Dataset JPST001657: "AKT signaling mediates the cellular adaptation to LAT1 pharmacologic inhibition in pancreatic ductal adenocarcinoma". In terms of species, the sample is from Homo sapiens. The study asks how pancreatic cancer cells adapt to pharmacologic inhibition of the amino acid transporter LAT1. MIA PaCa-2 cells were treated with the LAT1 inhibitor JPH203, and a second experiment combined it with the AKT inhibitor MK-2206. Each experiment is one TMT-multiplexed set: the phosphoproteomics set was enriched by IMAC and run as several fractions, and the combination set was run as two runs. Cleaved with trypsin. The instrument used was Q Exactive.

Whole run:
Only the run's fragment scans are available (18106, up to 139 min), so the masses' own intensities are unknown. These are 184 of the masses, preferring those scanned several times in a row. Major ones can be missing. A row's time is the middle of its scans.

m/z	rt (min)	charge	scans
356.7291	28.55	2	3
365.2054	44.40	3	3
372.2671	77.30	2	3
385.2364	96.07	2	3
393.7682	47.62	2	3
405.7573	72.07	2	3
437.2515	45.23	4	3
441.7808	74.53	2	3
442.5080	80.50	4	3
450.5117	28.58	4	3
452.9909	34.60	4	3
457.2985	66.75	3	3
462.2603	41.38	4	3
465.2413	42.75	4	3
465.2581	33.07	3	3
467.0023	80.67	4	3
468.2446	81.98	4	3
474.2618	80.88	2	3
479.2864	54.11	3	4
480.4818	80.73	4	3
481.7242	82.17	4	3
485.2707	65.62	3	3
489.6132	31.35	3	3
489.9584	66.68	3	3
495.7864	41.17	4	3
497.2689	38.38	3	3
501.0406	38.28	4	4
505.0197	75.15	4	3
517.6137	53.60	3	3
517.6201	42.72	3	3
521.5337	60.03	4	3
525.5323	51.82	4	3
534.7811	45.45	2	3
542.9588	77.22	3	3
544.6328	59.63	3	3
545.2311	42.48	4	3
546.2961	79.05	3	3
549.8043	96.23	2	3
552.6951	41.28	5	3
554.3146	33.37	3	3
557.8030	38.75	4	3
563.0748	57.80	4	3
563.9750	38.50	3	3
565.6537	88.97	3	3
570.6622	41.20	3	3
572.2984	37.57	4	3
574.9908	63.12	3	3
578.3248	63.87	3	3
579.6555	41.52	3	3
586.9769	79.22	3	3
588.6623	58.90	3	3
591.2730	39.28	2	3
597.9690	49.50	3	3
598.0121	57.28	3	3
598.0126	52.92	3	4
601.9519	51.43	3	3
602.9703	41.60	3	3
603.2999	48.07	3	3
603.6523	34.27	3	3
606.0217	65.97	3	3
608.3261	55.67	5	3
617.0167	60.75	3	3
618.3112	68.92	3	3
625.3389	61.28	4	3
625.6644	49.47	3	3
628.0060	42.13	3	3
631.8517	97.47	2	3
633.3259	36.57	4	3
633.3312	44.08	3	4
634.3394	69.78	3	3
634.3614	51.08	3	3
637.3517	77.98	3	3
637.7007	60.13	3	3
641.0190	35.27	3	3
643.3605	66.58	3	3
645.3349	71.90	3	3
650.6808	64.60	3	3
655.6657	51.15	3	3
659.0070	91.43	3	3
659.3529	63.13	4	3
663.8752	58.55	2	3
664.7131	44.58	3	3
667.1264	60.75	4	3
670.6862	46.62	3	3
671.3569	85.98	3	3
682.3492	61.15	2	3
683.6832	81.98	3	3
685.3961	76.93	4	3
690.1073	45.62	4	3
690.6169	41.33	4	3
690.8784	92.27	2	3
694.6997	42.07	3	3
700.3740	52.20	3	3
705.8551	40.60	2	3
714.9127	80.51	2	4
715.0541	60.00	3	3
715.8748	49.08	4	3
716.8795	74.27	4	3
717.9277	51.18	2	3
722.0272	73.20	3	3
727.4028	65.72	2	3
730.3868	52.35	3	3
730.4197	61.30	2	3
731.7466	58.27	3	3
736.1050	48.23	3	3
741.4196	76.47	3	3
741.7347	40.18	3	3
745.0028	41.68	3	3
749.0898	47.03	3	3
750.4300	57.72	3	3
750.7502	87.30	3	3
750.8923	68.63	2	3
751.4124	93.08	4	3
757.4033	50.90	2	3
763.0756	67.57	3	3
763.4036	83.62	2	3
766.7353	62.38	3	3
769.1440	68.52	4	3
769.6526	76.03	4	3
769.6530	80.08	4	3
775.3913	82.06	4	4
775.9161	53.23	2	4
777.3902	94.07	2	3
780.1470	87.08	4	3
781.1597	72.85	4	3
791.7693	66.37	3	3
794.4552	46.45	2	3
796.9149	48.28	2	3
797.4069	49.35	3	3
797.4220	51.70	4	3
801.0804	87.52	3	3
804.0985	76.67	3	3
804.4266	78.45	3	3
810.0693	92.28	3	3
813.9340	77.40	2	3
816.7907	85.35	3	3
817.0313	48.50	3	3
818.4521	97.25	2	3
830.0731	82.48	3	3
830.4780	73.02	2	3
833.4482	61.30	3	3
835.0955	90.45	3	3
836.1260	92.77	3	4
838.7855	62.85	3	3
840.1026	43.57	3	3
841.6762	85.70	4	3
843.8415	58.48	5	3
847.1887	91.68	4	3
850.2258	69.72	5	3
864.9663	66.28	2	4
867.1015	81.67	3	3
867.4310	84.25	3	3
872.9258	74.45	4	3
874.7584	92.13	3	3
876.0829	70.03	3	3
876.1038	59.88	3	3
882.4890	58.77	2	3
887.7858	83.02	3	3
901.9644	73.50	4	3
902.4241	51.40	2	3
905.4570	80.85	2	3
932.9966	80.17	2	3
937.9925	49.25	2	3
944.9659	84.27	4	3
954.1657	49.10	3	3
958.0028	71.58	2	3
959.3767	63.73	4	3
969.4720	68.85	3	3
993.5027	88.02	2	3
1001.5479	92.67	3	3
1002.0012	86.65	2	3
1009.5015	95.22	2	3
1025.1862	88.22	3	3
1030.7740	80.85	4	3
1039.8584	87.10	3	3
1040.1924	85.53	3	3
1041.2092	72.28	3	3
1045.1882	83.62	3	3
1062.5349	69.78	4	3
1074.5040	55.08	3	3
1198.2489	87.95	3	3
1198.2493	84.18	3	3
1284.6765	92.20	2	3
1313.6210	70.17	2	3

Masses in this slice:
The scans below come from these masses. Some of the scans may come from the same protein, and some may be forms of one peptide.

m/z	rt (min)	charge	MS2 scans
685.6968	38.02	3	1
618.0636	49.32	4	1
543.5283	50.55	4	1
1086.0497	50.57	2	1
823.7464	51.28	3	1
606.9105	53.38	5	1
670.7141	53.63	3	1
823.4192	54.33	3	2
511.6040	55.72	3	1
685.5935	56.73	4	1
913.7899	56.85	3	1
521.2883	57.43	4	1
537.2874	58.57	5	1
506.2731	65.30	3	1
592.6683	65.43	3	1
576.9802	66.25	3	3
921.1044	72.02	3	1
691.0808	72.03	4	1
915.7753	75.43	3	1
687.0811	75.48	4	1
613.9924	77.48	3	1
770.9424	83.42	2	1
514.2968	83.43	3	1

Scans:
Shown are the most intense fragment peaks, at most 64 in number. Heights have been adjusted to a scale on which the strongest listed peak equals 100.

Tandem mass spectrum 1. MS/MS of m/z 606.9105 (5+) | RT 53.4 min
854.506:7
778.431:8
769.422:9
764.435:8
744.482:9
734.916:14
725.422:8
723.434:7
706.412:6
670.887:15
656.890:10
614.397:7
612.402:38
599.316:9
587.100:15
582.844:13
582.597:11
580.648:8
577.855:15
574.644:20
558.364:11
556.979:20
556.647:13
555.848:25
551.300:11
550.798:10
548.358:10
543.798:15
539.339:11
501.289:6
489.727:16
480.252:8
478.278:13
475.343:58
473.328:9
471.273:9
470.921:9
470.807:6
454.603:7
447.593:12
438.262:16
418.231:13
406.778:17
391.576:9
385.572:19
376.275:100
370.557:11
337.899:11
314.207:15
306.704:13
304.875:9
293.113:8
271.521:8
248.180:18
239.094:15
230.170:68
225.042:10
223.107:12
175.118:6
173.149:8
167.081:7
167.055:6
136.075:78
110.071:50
Peptide call: (+229.16)-RK(+229.16)S(+79.97)QVNGEAGSYEMTNQHVK(+229.16) (prob. 90%)
Annotation:
110.07,immonium H
136.08,immonium Y
230.17,intact tag
306.70,y3(2+)
376.28,y1
406.78,b3-H3PO4(2+)
470.81,b4-H3PO4(2+)
475.34,y2
478.28,y6(2+)
543.80,y7(2+)
599.32,y8-H2O(2+)
612.40,y3
723.43,y4-NH3
854.51,y5

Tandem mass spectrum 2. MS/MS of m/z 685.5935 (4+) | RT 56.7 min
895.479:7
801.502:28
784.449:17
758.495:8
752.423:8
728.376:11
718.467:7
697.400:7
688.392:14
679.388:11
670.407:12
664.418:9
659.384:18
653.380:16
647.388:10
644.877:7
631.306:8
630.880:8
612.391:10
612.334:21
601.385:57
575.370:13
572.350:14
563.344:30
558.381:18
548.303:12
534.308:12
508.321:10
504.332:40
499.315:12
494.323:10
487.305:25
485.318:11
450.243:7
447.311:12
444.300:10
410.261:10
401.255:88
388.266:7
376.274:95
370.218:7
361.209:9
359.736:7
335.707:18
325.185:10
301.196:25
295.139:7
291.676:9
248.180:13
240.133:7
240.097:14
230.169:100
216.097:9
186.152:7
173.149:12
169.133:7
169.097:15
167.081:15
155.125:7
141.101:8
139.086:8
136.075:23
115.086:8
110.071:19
Peptide call: (+229.16)-MK(+229.16)T(+79.97)PVQYSQQQNS(+79.97)PQK(+229.16) (prob. 99%)
Annotation:
136.08,immonium Y
216.10,int. SQ
230.17,intact tag
301.20,y3(2+)
325.19,int. PVQ
335.71,y4-H3PO4(2+)
359.74,b2(2+)
361.21,b1
376.27,y1
401.26,b3-H3PO4(2+)
450.24,b3(2+)
487.31,y2-NH3
499.32,b5-H3PO4(2+)
504.33,y2
548.30,b5(2+)
563.34,b6-H3PO4(2+)
601.39,y3
612.33,b6(2+)
644.88,b7-H3PO4(2+)
670.41,y4-H3PO4
688.39,b8-H3PO4(2+)
718.47,b2
728.38,b8-H2O(2+)
752.42,b9-H3PO4(2+)
784.45,y5-H3PO4
801.50,b3-H3PO4

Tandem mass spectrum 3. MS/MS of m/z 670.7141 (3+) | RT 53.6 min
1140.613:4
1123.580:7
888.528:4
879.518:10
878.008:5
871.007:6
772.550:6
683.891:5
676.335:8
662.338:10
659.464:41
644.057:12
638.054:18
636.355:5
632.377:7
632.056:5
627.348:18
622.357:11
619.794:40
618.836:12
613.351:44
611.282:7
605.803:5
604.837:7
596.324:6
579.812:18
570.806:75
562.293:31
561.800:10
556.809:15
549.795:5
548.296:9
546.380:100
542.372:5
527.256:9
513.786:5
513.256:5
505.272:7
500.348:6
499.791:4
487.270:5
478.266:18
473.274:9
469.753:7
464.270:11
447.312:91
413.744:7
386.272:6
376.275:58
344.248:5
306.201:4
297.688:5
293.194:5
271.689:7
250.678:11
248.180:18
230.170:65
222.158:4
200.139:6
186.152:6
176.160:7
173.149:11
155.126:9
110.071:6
Peptide call: (+229.16)-RRS(+79.97)GASEANLIVAK(+229.16) (prob. 98%)
Annotation:
230.17,intact tag
271.69,b2(2+)
306.20,b3-H3PO4(2+)
376.28,y1
386.27,b1
413.74,b6-H3PO4(2+)
447.31,y2
478.27,b7-H3PO4(2+)
513.79,b8-H3PO4(2+)
527.26,b7(2+)
542.37,b2
546.38,y3
570.81,b9-H3PO4(2+)
611.28,b9-NH3(2+)
619.79,b9(2+)
627.35,b10-H3PO4(2+)
638.05,precursor-H3PO4(3+)
659.46,y4
676.34,b10(2+)
683.89,b11-H3PO4(2+)
772.55,y5
1140.61,b9-H3PO4

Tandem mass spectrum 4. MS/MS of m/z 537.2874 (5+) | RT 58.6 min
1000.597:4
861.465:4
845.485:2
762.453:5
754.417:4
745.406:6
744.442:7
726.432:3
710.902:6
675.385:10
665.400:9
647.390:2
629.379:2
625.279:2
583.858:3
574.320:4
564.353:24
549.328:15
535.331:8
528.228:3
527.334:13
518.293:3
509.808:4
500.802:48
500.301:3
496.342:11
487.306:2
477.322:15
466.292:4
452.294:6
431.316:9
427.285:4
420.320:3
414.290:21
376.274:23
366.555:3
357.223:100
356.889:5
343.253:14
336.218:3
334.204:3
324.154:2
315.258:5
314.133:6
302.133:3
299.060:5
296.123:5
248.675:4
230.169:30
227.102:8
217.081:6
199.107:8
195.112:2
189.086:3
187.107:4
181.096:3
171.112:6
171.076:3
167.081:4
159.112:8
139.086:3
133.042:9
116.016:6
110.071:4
Peptide call: (+229.16)-IAC(+57.02)K(+229.16)S(+79.97)PPPESVDTPTSTK(+229.16) (prob. 99%)
Annotation:
133.04,immonium C(cam)
230.17,intact tag
296.12,int. PES-H2O
302.13,int. SVD
314.13,int. PES
315.26,a1
324.15,int. PPE
343.25,b1
376.27,y1
414.29,b2
466.29,b4(2+)
477.32,y2
500.80,b5-H3PO4(2+)
528.23,int. PESVD
549.33,b6-H3PO4(2+)
564.35,y3
574.32,b3
625.28,int. PPESVD
647.39,y4-H2O
665.40,y4
710.90,b9-H3PO4(2+)
744.44,y5-H2O
754.42,b10-H3PO4(2+)
762.45,y5
845.49,y6-H2O
861.47,b12-H3PO4(2+)
1000.60,b5-H3PO4

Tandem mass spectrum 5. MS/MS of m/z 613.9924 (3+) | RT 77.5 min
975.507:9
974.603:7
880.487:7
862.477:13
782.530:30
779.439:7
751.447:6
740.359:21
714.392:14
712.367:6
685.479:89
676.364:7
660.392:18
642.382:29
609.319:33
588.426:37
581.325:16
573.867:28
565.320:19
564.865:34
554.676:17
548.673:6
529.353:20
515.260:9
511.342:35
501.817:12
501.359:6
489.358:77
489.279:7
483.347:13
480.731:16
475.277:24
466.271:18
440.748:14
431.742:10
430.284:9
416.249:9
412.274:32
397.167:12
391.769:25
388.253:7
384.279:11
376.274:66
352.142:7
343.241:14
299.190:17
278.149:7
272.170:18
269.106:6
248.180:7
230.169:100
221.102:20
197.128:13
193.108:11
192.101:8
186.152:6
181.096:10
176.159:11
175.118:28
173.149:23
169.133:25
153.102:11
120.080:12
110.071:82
Peptide call: (+229.16)-S(+79.97)LVMHT(+79.97)PPVLK(+229.16) (prob. 99%)
Annotation:
110.07,immonium H
169.13,int. PV-CO
197.13,int. PV
230.17,intact tag
269.11,int. MH
343.24,y4(2+)
376.27,y1
391.77,y5(2+)
397.17,b1
412.27,b2-H3PO4
480.73,b6-H3PO4(2+)
489.36,y2
501.82,y7-H3PO4(2+)
511.34,b3-H3PO4
581.33,precursor-H3PO4(3+)
588.43,y3
609.32,b3
642.38,b4-H3PO4
685.48,y4
712.37,a4
740.36,b4
779.44,b5-H3PO4
782.53,y5

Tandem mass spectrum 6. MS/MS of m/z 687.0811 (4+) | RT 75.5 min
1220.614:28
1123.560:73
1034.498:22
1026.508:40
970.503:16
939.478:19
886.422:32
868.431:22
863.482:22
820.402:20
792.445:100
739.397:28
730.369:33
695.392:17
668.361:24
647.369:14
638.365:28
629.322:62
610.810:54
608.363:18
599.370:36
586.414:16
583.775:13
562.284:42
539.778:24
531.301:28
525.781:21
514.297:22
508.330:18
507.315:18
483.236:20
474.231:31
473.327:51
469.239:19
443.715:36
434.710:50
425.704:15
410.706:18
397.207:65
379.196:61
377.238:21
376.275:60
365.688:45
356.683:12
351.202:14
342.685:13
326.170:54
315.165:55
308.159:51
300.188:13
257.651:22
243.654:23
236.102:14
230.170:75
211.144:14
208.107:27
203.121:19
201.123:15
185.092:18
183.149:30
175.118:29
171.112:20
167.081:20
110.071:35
Peptide call: (+229.16)-FHDTSS(+79.97)PLMVTPPSAEAHWAVR (prob. 70%); alternatively (+229.16)-FHDTS(+79.97)SPLMVTPPSAEAHWAVR (prob. 25%)
The doubt is over which residue is modified.
Annotation for the leading candidate:
110.07,immonium H
167.08,int. PS-H2O
171.11,int. AV
175.12,y1
183.15,int. PL-CO
185.09,int. PS
201.12,int. VT
211.14,int. PL
230.17,intact tag
257.65,b2(2+)
315.17,b3(2+)
326.17,y5-NH3(2+)
356.68,b4-H2O(2+)
365.69,b4(2+)
377.24,b1
443.72,b6-H3PO4(2+)
514.30,b2
531.30,y4
562.28,y10(2+)
610.81,y11(2+)
629.32,b3
668.36,y5
730.37,b4
739.40,y6
886.42,b6-H3PO4
939.48,y8
1026.51,y9
1123.56,y10
1220.61,y11

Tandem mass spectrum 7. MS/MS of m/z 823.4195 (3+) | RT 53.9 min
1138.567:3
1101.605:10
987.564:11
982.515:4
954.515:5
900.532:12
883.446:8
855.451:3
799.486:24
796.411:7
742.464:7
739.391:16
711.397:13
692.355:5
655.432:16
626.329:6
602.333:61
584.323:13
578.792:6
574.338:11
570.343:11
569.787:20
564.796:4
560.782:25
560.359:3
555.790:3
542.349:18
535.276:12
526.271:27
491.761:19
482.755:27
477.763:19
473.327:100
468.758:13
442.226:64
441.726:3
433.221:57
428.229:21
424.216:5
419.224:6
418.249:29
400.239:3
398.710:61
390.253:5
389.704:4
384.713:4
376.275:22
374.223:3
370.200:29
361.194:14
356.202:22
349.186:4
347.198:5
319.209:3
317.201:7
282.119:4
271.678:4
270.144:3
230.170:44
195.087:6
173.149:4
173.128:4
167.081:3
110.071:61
Peptide call: (+229.16)-STPSHGSVSSLNSTGSLS(+79.97)PK(+229.16) (prob. 98%)
Annotation:
110.07,immonium H
195.09,int. HG
230.17,intact tag
271.68,y3-H3PO4(2+)
282.12,int. SHG
317.20,b1
361.19,b5-H2O(2+)
370.20,b5(2+)
376.28,y1
389.70,b6-H2O(2+)
390.25,a2
398.71,b6(2+)
400.24,b2-H2O
418.25,b2
433.22,b7-H2O(2+)
442.23,b7(2+)
473.33,y2
482.76,b8-H2O(2+)
491.76,b8(2+)
526.27,b9-H2O(2+)
535.28,b9(2+)
542.35,y3-H3PO4
569.79,b10-H2O(2+)
574.34,a4
578.79,b10(2+)
584.32,b4-H2O
602.33,b4
626.33,b11-H2O(2+)
655.43,y4-H3PO4
692.36,b12(2+)
711.40,a5
739.39,b5
742.46,y5-H3PO4
796.41,b6
799.49,y6-H3PO4
855.45,a7
883.45,b7
900.53,y7-H3PO4
954.52,a8
982.52,b8
987.56,y8-H3PO4
1101.61,y9-H3PO4
1138.57,b10-H2O

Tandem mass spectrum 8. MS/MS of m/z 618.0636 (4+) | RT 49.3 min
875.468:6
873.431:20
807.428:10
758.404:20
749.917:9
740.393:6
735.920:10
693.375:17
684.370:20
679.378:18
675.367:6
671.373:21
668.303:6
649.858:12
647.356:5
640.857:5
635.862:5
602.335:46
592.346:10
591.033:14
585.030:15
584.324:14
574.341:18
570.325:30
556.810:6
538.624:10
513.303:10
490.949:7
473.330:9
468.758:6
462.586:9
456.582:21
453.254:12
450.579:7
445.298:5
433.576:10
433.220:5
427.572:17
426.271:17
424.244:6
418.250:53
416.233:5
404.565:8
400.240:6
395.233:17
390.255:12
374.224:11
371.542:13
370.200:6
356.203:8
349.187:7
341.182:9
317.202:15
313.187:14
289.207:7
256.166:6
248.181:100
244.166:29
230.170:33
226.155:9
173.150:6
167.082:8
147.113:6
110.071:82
Peptide call: (+229.16)-STPSHGS(+79.97)VSSLNSTGSLSPK(+229.16) picked at isotope +1 (prob. 40%); alternatively (+229.16)-STPSHGS(+79.97)VSSLN(+0.98)STGSLSPK(+229.16) (prob. 20%); alternatively another sequence or form (prob. 40%)
The extra dalton could be deamidation or an isotope peak.
Annotation for the leading candidate:
110.07,immonium H
230.17,intact tag
289.21,a1
317.20,b1
370.20,b5(2+)
390.26,a2
400.24,b2-H2O
418.25,b2
433.22,b7-H3PO4(2+)
473.33,y2
574.34,a4
584.32,b4-H2O
602.34,b4

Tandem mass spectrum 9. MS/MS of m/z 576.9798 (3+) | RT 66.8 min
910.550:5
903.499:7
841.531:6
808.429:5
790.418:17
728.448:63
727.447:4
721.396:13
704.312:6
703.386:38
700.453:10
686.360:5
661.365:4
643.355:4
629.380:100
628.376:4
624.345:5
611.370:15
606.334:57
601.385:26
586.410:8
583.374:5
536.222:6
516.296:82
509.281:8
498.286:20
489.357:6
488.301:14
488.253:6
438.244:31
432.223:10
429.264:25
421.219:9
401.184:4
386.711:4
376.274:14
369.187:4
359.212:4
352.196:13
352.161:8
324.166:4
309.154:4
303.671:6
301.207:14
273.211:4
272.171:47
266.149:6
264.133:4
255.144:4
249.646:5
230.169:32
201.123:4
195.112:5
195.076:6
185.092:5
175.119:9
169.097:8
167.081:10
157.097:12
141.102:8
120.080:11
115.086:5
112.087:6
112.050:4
Peptide call: (+229.16)-AQSLVISPPAPS(+79.97)PR (prob. 99%)
Annotation:
112.09,immonium R-NH3
141.10,int. PA-CO
157.10,int. SP-CO
167.08,int. SP-H2O
169.10,int. PA
175.12,y1
185.09,int. SP
195.11,int. PP
201.12,int. SL
230.17,intact tag
255.14,y2-NH3
266.15,int. PPA
272.17,y2
273.21,a1
301.21,b1
303.67,y6-H3PO4(2+)
352.20,y7-H3PO4(2+)
401.18,y7(2+)
429.26,b2
438.24,y4-H3PO4
488.30,a3
498.29,b3-H2O
509.28,y5-H3PO4
516.30,b3
536.22,y4
601.39,a4
606.33,y6-H3PO4
611.37,b4-H2O
629.38,b4
700.45,a5
703.39,y7-H3PO4
704.31,y6
728.45,b5
790.42,y8-H3PO4
841.53,b6
903.50,y9-H3PO4
910.55,b7-H2O

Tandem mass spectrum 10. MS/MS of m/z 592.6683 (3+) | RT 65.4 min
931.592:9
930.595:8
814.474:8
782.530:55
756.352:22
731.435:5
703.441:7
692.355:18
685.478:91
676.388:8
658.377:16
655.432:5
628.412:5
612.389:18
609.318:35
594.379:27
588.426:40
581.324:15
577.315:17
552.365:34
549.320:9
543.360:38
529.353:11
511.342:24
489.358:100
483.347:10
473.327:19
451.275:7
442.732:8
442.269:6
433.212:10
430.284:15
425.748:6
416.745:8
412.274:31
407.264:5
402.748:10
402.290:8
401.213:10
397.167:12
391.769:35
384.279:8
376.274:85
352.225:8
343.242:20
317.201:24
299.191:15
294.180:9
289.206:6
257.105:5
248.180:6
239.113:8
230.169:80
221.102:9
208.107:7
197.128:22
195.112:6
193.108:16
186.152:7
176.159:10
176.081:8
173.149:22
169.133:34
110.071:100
Compared with scan 5, this peptide measures about 63.97 Da lighter. Recurring here: scan 5's b3, y1, y2, y3, y4, y4(2+), y5 and y5(2+).
Peptide call: (+229.16)-S(+79.97)LVM(+15.99)HTPPVLK(+229.16) (prob. 98%)
Annotation:
110.07,immonium H
169.13,int. PV-CO
195.11,int. PP
197.13,int. PV
221.10,int. HT-H2O
230.17,intact tag
239.11,int. HT
294.18,int. PPV
343.24,y4(2+)
376.27,y1
391.77,y5(2+)
397.17,b1
407.26,int. PPVL
412.27,b2-H3PO4
489.36,y2
511.34,b3-H3PO4
581.32,a3
588.43,y3
609.32,b3
658.38,b4-H3PO4
685.48,y4
692.36,b4-CH4SO
756.35,b4
782.53,y5

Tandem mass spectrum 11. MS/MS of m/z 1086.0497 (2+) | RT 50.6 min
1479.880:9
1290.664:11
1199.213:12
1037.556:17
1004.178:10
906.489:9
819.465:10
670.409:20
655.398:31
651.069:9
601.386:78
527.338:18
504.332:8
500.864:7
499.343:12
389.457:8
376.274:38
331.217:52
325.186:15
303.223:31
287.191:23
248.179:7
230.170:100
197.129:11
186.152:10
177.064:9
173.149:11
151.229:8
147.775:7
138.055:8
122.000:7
Against scan 2, the neutral mass is about 568.26 Da lighter. Recurring here: scan 2's y1, y2 and y3.
Peptide call: (+229.16)-TPVQYSQQQNS(+79.97)PQK(+229.16) (prob. 95%)
Annotation:
197.13,int. PV
230.17,intact tag
303.22,a1
325.19,int. PVQ
331.22,b1
376.27,y1
499.34,a3
504.33,y2
527.34,b3
601.39,y3
655.40,b4
670.41,y4-H3PO4

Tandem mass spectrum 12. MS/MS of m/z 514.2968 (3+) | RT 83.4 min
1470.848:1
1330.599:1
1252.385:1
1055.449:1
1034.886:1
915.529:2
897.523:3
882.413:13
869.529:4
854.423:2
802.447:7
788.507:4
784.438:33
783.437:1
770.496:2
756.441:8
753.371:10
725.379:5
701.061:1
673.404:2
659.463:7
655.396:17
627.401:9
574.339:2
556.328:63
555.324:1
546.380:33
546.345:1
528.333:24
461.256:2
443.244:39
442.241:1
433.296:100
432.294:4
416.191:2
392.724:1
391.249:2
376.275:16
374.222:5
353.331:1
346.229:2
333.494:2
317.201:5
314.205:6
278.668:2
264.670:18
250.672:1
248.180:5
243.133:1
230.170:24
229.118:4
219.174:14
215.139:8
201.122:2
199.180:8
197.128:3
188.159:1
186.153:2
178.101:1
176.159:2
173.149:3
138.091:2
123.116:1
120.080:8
Peptide call: (+229.16)-SGLS(+79.97)DIILGK(+229.16) (prob. 98%)
Annotation:
201.12,int. DI-CO
229.12,int. DI
230.17,intact tag
317.20,b1
346.23,a2
374.22,b2
376.28,y1
433.30,y2
546.38,y3
556.33,b4-H3PO4
659.46,y4
784.44,b6-H3PO4
854.42,a6
882.41,b6
897.52,b7-H3PO4

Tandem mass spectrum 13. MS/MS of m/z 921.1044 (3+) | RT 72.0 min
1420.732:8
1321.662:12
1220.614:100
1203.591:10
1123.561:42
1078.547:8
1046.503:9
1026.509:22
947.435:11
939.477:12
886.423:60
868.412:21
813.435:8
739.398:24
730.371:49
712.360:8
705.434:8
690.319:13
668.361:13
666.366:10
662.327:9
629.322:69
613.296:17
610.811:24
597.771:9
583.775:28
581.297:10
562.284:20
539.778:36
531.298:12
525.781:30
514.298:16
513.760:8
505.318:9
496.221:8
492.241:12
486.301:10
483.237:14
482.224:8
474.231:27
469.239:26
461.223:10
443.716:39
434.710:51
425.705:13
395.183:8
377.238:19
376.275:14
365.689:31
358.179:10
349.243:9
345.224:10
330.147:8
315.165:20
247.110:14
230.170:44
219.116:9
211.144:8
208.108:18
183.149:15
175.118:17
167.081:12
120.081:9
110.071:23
Peptide call: (+229.16)-FHDTSS(+79.97)PLM(+15.99)VTPPSAEAHWAVR (prob. 85%); alternatively (+229.16)-FHDTS(+79.97)SPLM(+15.99)VTPPSAEAHWAVR (prob. 10%)
The doubt is over which residue is modified.
Annotation for the leading candidate:
110.07,immonium H
120.08,immonium F
175.12,y1
183.15,int. PL-CO
211.14,int. PL
219.12,int. M(+15.99)V-CO
230.17,intact tag
247.11,int. M(+15.99)V
315.17,b3(2+)
345.22,y3
349.24,a1
358.18,int. PLM(+15.99)
365.69,b4(2+)
377.24,b1
395.18,int. AHW
443.72,b6-H3PO4(2+)
482.22,int. PPSAE
486.30,a2
492.24,b7-H3PO4(2+)
513.76,y9(2+)
514.30,b2
531.30,y4
562.28,y10(2+)
597.77,b8(2+)
610.81,y11(2+)
629.32,b3
668.36,y5
712.36,b4-H2O
730.37,b4
739.40,y6
886.42,b6-H3PO4
939.48,y8
947.44,b15(2+)
1026.51,y9
1123.56,y10
1203.59,y11-NH3
1220.61,y11
1321.66,y12
1420.73,y13

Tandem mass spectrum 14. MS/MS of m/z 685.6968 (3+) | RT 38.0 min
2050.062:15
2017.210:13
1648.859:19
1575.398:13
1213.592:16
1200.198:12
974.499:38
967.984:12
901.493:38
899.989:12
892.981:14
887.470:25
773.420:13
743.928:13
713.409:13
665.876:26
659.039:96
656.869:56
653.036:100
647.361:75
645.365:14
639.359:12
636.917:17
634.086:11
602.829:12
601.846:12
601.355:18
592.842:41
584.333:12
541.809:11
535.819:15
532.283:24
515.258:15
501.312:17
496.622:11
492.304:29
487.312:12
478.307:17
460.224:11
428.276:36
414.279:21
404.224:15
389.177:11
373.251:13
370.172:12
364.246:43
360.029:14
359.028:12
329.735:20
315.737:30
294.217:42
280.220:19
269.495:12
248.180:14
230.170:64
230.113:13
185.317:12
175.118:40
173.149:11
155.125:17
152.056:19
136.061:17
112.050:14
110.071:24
Peptide call: (+229.16)-K(+229.16)AS(+79.97)QQSNQIQTQR (prob. 99%)
Annotation:
175.12,y1
230.11,int. QT
230.17,intact tag
294.22,b1(2+)
329.74,b2(2+)
364.25,b3-H3PO4(2+)
404.22,y3
428.28,b4-H3PO4(2+)
492.30,b5-H3PO4(2+)
515.26,y4-NH3
532.28,y4
535.82,b6-H3PO4(2+)
592.84,b7-H3PO4(2+)
645.37,y5
653.04,precursor-H3PO4(3+)
656.87,b8-H3PO4(2+)
713.41,b9-H3PO4(2+)
773.42,y6
887.47,y7
974.50,y8
1213.59,y10-NH3

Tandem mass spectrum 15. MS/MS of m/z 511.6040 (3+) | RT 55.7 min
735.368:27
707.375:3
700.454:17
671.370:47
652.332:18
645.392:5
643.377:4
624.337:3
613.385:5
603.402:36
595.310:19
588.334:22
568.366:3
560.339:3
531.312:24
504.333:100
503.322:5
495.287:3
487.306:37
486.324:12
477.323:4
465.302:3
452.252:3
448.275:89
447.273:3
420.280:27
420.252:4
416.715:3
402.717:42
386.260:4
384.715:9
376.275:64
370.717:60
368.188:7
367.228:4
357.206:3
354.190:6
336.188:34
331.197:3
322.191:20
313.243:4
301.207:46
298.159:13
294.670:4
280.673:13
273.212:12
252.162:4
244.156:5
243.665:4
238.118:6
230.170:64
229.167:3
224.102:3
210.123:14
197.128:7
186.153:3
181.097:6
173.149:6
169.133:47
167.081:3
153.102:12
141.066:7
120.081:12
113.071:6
Peptide call: (+229.16)-AFM(+15.99)GT(+79.97)PVQK(+229.16) (prob. 99%)
Annotation:
120.08,immonium F
169.13,int. PV-CO
197.13,int. PV
230.17,intact tag
244.16,y2-NH3(2+)
273.21,a1
301.21,b1
376.28,y1
420.28,a2
448.28,b2
486.32,y2-H2O
487.31,y2-NH3
504.33,y2
531.31,b3-CH4SO
588.33,b4-CH4SO
595.31,b3
603.40,y3
624.34,a4
652.33,b4
700.45,y4
735.37,b5-H3PO4

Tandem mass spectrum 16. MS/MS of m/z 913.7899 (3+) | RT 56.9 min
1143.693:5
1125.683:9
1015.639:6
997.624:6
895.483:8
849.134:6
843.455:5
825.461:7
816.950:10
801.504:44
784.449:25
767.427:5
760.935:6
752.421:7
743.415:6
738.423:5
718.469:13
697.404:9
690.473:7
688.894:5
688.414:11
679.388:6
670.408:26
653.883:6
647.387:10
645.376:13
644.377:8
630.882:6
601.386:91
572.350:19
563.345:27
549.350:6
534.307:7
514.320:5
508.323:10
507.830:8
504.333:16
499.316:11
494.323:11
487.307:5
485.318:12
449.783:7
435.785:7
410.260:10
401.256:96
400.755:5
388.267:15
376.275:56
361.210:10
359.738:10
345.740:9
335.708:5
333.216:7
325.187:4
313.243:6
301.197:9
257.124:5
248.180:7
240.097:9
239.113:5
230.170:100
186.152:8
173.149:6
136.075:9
The same neutral mass as scan 2, in a different charge state and at about the same time. The peaks in common include that scan's b1, b2, b2(2+), y1, y2, y3 and y3(2+).
Peptide call: (+229.16)-MK(+229.16)T(+79.97)PVQYSQQQNS(+79.97)PQK(+229.16) (prob. 55%); alternatively (+229.16)-MK(+229.16)TPVQYS(+79.97)QQQNS(+79.97)PQK(+229.16) (prob. 40%)
The doubt is over which residue is modified.
Annotation for the leading candidate:
136.08,immonium Y
230.17,intact tag
257.12,int. QQ
301.20,y3(2+)
325.19,int. PVQ
333.22,a1
335.71,y4-H3PO4(2+)
359.74,b2(2+)
361.21,b1
376.28,y1
401.26,b3-H3PO4(2+)
449.78,b4-H3PO4(2+)
487.31,y2-NH3
499.32,b5-H3PO4(2+)
504.33,y2
563.35,b6-H3PO4(2+)
601.39,y3
670.41,y4-H3PO4
690.47,a2
718.47,b2
752.42,b9-H3PO4(2+)
784.45,y5-H3PO4
801.50,b3-H3PO4
997.62,b5-H3PO4
1125.68,b6-H3PO4

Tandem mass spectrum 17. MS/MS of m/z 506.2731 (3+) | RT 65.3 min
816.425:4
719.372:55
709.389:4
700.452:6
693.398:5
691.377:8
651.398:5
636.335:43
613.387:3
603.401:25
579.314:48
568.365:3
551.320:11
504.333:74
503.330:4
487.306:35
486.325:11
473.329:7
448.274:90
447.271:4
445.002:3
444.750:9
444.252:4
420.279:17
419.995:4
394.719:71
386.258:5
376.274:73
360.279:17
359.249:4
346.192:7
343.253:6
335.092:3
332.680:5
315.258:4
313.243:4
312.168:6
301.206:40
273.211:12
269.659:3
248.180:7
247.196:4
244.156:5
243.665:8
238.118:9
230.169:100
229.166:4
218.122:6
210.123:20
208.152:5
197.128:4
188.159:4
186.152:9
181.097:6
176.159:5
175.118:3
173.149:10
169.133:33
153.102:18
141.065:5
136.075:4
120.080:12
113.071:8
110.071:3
Relative to scan 15, this peptide measures about 15.99 Da lighter. Recurring here: that scan's b1, b2, y1, y2, y3 and y4. Moved by the same mass: that scan's b3 to 579.31, b4 to 636.34.
Peptide call: (+229.16)-AFMGT(+79.97)PVQK(+229.16) (prob. 99%)
Annotation:
120.08,immonium F
169.13,int. PV-CO
197.13,int. PV
230.17,intact tag
244.16,y2-NH3(2+)
273.21,a1
301.21,b1
359.25,y1-NH3
376.27,y1
420.28,a2
448.27,b2
486.33,y2-H2O
487.31,y2-NH3
504.33,y2
551.32,a3
579.31,b3
603.40,y3
636.34,b4
700.45,y4
719.37,b5-H3PO4
816.43,b6-H3PO4

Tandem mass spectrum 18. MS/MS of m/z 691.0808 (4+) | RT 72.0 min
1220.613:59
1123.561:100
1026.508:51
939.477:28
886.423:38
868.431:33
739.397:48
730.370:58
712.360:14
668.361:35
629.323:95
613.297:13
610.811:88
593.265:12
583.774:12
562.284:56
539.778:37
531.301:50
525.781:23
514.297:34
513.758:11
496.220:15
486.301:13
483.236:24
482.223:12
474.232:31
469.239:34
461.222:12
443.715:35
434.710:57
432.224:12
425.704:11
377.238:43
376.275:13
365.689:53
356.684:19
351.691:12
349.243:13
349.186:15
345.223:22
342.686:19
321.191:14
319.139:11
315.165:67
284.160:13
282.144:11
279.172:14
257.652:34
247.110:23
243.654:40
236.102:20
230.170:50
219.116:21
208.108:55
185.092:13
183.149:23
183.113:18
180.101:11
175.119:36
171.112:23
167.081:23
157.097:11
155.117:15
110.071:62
Same neutral mass as scan 13, at another charge and at about the same time. Recurring here: scan 13's y6, y8, y9, y9(2+), y10, y10(2+), y11 and y11(2+).
Peptide call: (+229.16)-FHDTSS(+79.97)PLM(+15.99)VTPPSAEAHWAVR (prob. 80%); alternatively (+229.16)-FHDTS(+79.97)SPLM(+15.99)VTPPSAEAHWAVR (prob. 15%)
The doubt is over which residue is modified.
Annotation for the leading candidate:
110.07,immonium H
157.10,int. PS-CO
167.08,int. PS-H2O
171.11,int. AV
175.12,y1
185.09,int. PS
219.12,int. M(+15.99)V-CO
230.17,intact tag
247.11,int. M(+15.99)V
257.65,b2(2+)
282.14,int. PPS
315.17,b3(2+)
345.22,y3
349.24,a1
356.68,b4-H2O(2+)
365.69,b4(2+)
377.24,b1
443.72,b6-H3PO4(2+)
482.22,int. PPSAE
486.30,a2
513.76,y9(2+)
514.30,b2
531.30,y4
562.28,y10(2+)
593.27,int. PSAEAH
610.81,y11(2+)
629.32,b3
668.36,y5
712.36,b4-H2O
730.37,b4
739.40,y6
886.42,b6-H3PO4
939.48,y8
1026.51,y9
1123.56,y10
1220.61,y11

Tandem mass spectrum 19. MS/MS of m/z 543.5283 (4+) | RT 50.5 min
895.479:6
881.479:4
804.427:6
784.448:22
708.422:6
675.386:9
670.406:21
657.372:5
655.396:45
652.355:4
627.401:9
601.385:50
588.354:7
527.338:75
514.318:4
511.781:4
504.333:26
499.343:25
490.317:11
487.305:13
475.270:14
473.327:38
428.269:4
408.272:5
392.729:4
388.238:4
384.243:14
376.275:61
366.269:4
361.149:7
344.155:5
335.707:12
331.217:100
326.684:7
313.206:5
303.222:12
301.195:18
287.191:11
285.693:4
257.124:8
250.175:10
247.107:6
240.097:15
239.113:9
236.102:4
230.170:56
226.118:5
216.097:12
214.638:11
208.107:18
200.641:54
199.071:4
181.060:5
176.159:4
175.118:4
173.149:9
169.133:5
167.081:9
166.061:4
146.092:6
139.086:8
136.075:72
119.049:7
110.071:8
The same neutral mass as scan 11, at another charge and at about the same time. Shared peaks include that scan's b1, b3, b4, y1, y2 and y3.
Peptide call: (+229.16)-TPVQYSQQQNS(+79.97)PQK(+229.16) (prob. 99%)
Annotation:
136.08,immonium Y
216.10,int. SQ
226.12,int. PQ
230.17,intact tag
257.12,int. QQ
301.20,y3(2+)
303.22,a1
331.22,b1
335.71,y4-H3PO4(2+)
344.16,int. SQQ
376.28,y1
392.73,y5-H3PO4(2+)
428.27,b2
487.31,y2-NH3
499.34,a3
504.33,y2
527.34,b3
601.39,y3
627.40,a4
655.40,b4
670.41,y4-H3PO4
784.45,y5-H3PO4

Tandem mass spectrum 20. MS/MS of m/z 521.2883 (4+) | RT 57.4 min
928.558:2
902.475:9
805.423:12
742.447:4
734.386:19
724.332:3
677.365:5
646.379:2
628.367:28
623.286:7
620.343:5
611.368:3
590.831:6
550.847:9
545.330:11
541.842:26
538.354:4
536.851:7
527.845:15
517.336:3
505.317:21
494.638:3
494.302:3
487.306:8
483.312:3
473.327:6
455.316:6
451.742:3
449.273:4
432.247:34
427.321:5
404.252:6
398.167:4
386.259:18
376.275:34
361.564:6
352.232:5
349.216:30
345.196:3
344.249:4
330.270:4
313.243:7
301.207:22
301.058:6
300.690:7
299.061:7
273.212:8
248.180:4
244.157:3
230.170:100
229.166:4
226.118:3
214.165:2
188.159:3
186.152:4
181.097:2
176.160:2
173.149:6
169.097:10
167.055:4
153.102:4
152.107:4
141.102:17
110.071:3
Peptide call: (+229.16)-AMLT(+79.97)PK(+229.16)PAGGDEK(+229.16) (prob. 99%)
Annotation:
141.10,int. PA-CO
169.10,int. PA
226.12,int. PAG
230.17,intact tag
244.16,y2-H2O(2+)
273.21,a1
301.21,b1
376.28,y1
398.17,int. PAGGD
404.25,a2
427.32,int. PK(+229.16)-CO
432.25,b2
451.74,y7(2+)
455.32,int. PK(+229.16)
487.31,y2-H2O
505.32,y2
517.34,a3
541.84,b6-H3PO4(2+)
545.33,b3
590.83,b6(2+)
620.34,y3
628.37,b4-H3PO4
677.37,y4
734.39,y5
805.42,y6
902.48,y7

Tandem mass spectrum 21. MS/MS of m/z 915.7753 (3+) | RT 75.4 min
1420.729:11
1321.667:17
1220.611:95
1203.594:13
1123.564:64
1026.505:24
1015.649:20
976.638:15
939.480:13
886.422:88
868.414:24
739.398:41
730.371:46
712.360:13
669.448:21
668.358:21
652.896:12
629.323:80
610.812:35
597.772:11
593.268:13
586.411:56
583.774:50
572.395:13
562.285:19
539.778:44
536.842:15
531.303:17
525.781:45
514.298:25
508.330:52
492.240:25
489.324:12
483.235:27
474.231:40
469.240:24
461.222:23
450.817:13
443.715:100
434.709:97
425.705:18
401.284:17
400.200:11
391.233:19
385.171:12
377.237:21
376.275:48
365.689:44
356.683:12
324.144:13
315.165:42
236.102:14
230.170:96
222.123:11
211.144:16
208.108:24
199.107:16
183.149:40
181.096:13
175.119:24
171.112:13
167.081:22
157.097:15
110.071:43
Relative to scan 13, the neutral mass is about 15.99 Da lighter. Recurring here: that scan's y8, y9, y10, y10(2+), y11, y11(2+), y12 and y13.
Peptide call: (+229.16)-FHDTSS(+79.97)PLMVTPPSAEAHWAVR (prob. 60%); alternatively (+229.16)-FHDTS(+79.97)SPLMVTPPSAEAHWAVR (prob. 35%)
The doubt is over which residue is modified.
Annotation for the leading candidate:
110.07,immonium H
171.11,int. AV
175.12,y1
181.10,int. TP-H2O
183.15,int. PL-CO
199.11,int. TP
211.14,int. PL
230.17,intact tag
315.17,b3(2+)
324.14,int. HW
356.68,b4-H2O(2+)
365.69,b4(2+)
377.24,b1
385.17,int. PSAE
400.20,b5-H2O(2+)
443.72,b6-H3PO4(2+)
492.24,b7-H3PO4(2+)
514.30,b2
531.30,y4
562.29,y10(2+)
593.27,int. PSAEAH
597.77,b8(2+)
610.81,y11(2+)
629.32,b3
668.36,y5
712.36,b4-H2O
730.37,b4
739.40,y6
886.42,b6-H3PO4
939.48,y8
1026.51,y9
1123.56,y10
1203.59,y11-NH3
1220.61,y11
1321.67,y12
1420.73,y13

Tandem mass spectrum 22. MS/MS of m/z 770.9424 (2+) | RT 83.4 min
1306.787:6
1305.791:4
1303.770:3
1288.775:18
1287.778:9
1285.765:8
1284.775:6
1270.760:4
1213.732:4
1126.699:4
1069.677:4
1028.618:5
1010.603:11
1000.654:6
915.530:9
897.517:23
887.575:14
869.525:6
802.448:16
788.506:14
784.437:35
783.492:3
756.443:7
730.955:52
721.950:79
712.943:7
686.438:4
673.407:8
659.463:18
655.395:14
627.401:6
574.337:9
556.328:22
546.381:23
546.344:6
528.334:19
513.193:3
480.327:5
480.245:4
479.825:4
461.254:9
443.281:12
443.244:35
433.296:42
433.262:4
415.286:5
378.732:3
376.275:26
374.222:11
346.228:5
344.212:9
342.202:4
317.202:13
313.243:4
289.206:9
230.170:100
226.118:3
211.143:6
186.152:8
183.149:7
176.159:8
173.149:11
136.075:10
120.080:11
The same neutral mass as scan 12, at another charge and at about the same time. Recurring here: that scan's b1, b2, y1, y2, y3 and y4.
Peptide call: (+229.16)-SGLS(+79.97)DIILGK(+229.16) (prob. 90%); alternatively (+229.16)-SGS(+79.97)LDIILGK(+229.16) (prob. 5%)
Two adjacent residues could be the other way round.
Annotation for the leading candidate:
230.17,intact tag
289.21,a1
317.20,b1
342.20,int. DII
346.23,a2
374.22,b2
376.28,y1
415.29,y2-H2O
433.30,y2
546.38,y3
556.33,b4-H3PO4
659.46,y4
721.95,precursor-H3PO4(2+)
784.44,b6-H3PO4
887.58,y6
897.52,b7-H3PO4
1010.60,b8-H3PO4
1069.68,y8-H3PO4
1126.70,y9-H3PO4

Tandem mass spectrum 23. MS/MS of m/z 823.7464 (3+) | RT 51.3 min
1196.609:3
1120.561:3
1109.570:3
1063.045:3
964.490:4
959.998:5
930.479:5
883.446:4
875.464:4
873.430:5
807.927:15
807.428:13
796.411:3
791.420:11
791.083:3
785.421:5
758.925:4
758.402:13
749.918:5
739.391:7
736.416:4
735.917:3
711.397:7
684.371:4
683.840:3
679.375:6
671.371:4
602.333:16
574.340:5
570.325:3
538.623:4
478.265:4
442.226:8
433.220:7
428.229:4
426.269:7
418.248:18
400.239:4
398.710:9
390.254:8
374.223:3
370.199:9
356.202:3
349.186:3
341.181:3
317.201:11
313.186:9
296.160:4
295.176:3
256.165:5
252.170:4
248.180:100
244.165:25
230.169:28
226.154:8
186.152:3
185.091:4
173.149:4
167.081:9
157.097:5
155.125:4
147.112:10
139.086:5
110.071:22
Peptide call: (+229.16)-STPSHGSVSS(+79.97)LN(+0.98)STGSLSPK(+229.16) (prob. 25%); alternatively (+229.16)-STPSHGSVSSLNS(+79.97)TGSLSPK(+229.16) picked at isotope +1 (prob. 5%); alternatively (+229.16)-STPSHGSVSSLNST(+79.97)GSLSPK(+229.16) picked at isotope +1 (prob. 5%); alternatively another sequence or form (prob. 65%)
Annotation for the leading candidate:
110.07,immonium H
230.17,intact tag
317.20,b1
370.20,b5(2+)
390.25,a2
398.71,b6(2+)
400.24,b2-H2O
418.25,b2
433.22,b7-H2O(2+)
442.23,b7(2+)
574.34,a4
602.33,b4
683.84,b12-H3PO4(2+)
711.40,a5
739.39,b5
791.08,precursor-H3PO4(3+)
796.41,b6
883.45,b7

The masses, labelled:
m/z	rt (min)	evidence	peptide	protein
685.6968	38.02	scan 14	(+229.16)-K(+229.16)AS(+79.97)QQSNQIQTQR	CTDSPL2
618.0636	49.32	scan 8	(+229.16)-STPSHGS(+79.97)VSSLNSTGSLSPK(+229.16) picked at isotope +1 (only a guess)	EPS15L1, if the peptide is right
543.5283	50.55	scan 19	(+229.16)-TPVQYSQQQNS(+79.97)PQK(+229.16)	MKI67
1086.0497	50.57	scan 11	(+229.16)-TPVQYSQQQNS(+79.97)PQK(+229.16)	MKI67
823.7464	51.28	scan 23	(+229.16)-STPSHGSVSS(+79.97)LN(+0.98)STGSLSPK(+229.16) (only a guess)	EPS15L1, if the peptide is right
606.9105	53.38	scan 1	(+229.16)-RK(+229.16)S(+79.97)QVNGEAGSYEMTNQHVK(+229.16)	CTDSPL2
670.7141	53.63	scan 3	(+229.16)-RRS(+79.97)GASEANLIVAK(+229.16)	MKI67
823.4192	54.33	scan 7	(+229.16)-STPSHGSVSSLNSTGSLS(+79.97)PK(+229.16)	EPS15L1
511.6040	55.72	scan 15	(+229.16)-AFM(+15.99)GT(+79.97)PVQK(+229.16)	MKI67
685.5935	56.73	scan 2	(+229.16)-MK(+229.16)T(+79.97)PVQYSQQQNS(+79.97)PQK(+229.16)	MKI67
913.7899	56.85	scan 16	(+229.16)-MK(+229.16)T(+79.97)PVQYSQQQNS(+79.97)PQK(+229.16) (site uncertain)	MKI67
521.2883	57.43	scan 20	(+229.16)-AMLT(+79.97)PK(+229.16)PAGGDEK(+229.16)	MKI67
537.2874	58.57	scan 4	(+229.16)-IAC(+57.02)K(+229.16)S(+79.97)PPPESVDTPTSTK(+229.16)	MKI67
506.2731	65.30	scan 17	(+229.16)-AFMGT(+79.97)PVQK(+229.16)	MKI67
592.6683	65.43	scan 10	(+229.16)-S(+79.97)LVM(+15.99)HTPPVLK(+229.16)	MKI67
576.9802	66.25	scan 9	(+229.16)-AQSLVISPPAPS(+79.97)PR	MKI67
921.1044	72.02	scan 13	(+229.16)-FHDTSS(+79.97)PLM(+15.99)VTPPSAEAHWAVR (site uncertain)	EPS15L1
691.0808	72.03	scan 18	(+229.16)-FHDTSS(+79.97)PLM(+15.99)VTPPSAEAHWAVR (site uncertain)	EPS15L1
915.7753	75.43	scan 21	(+229.16)-FHDTSS(+79.97)PLMVTPPSAEAHWAVR (site uncertain)	EPS15L1
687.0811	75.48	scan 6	(+229.16)-FHDTSS(+79.97)PLMVTPPSAEAHWAVR (site uncertain)	EPS15L1
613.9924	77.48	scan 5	(+229.16)-S(+79.97)LVMHT(+79.97)PPVLK(+229.16)	MKI67
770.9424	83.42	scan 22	(+229.16)-SGLS(+79.97)DIILGK(+229.16)	EPS15L1
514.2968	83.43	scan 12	(+229.16)-SGLS(+79.97)DIILGK(+229.16)	EPS15L1

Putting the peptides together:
- Scans 1 and 14: 2 peptides of CTD small phosphatase-like protein 2 (CTDSPL2, Q05D32). These scans cover residues 7-19 and 102-121 of its 466 residues.
- Scans 2, 3, 4, 5, 9, 10, 11, 15, 16, 17, 19 and 20: 8 peptides of Proliferation marker protein Ki-67 (MKI67, P46013). These scans cover residues 345-360, 538-548, 573-586, 646-659, 1127-1144, 1173-1185 and 1189-1197 of its 3256 residues.
- Scans 6, 7, 12, 13, 18, 21 and 22: 3 peptides of Epidermal growth factor receptor substrate 15-like 1 (EPS15L1, Q9UBC2). These scans cover residues 46-55, 103-124 and 238-257 of its 864 residues. Scans 8 and 23 may belong here too.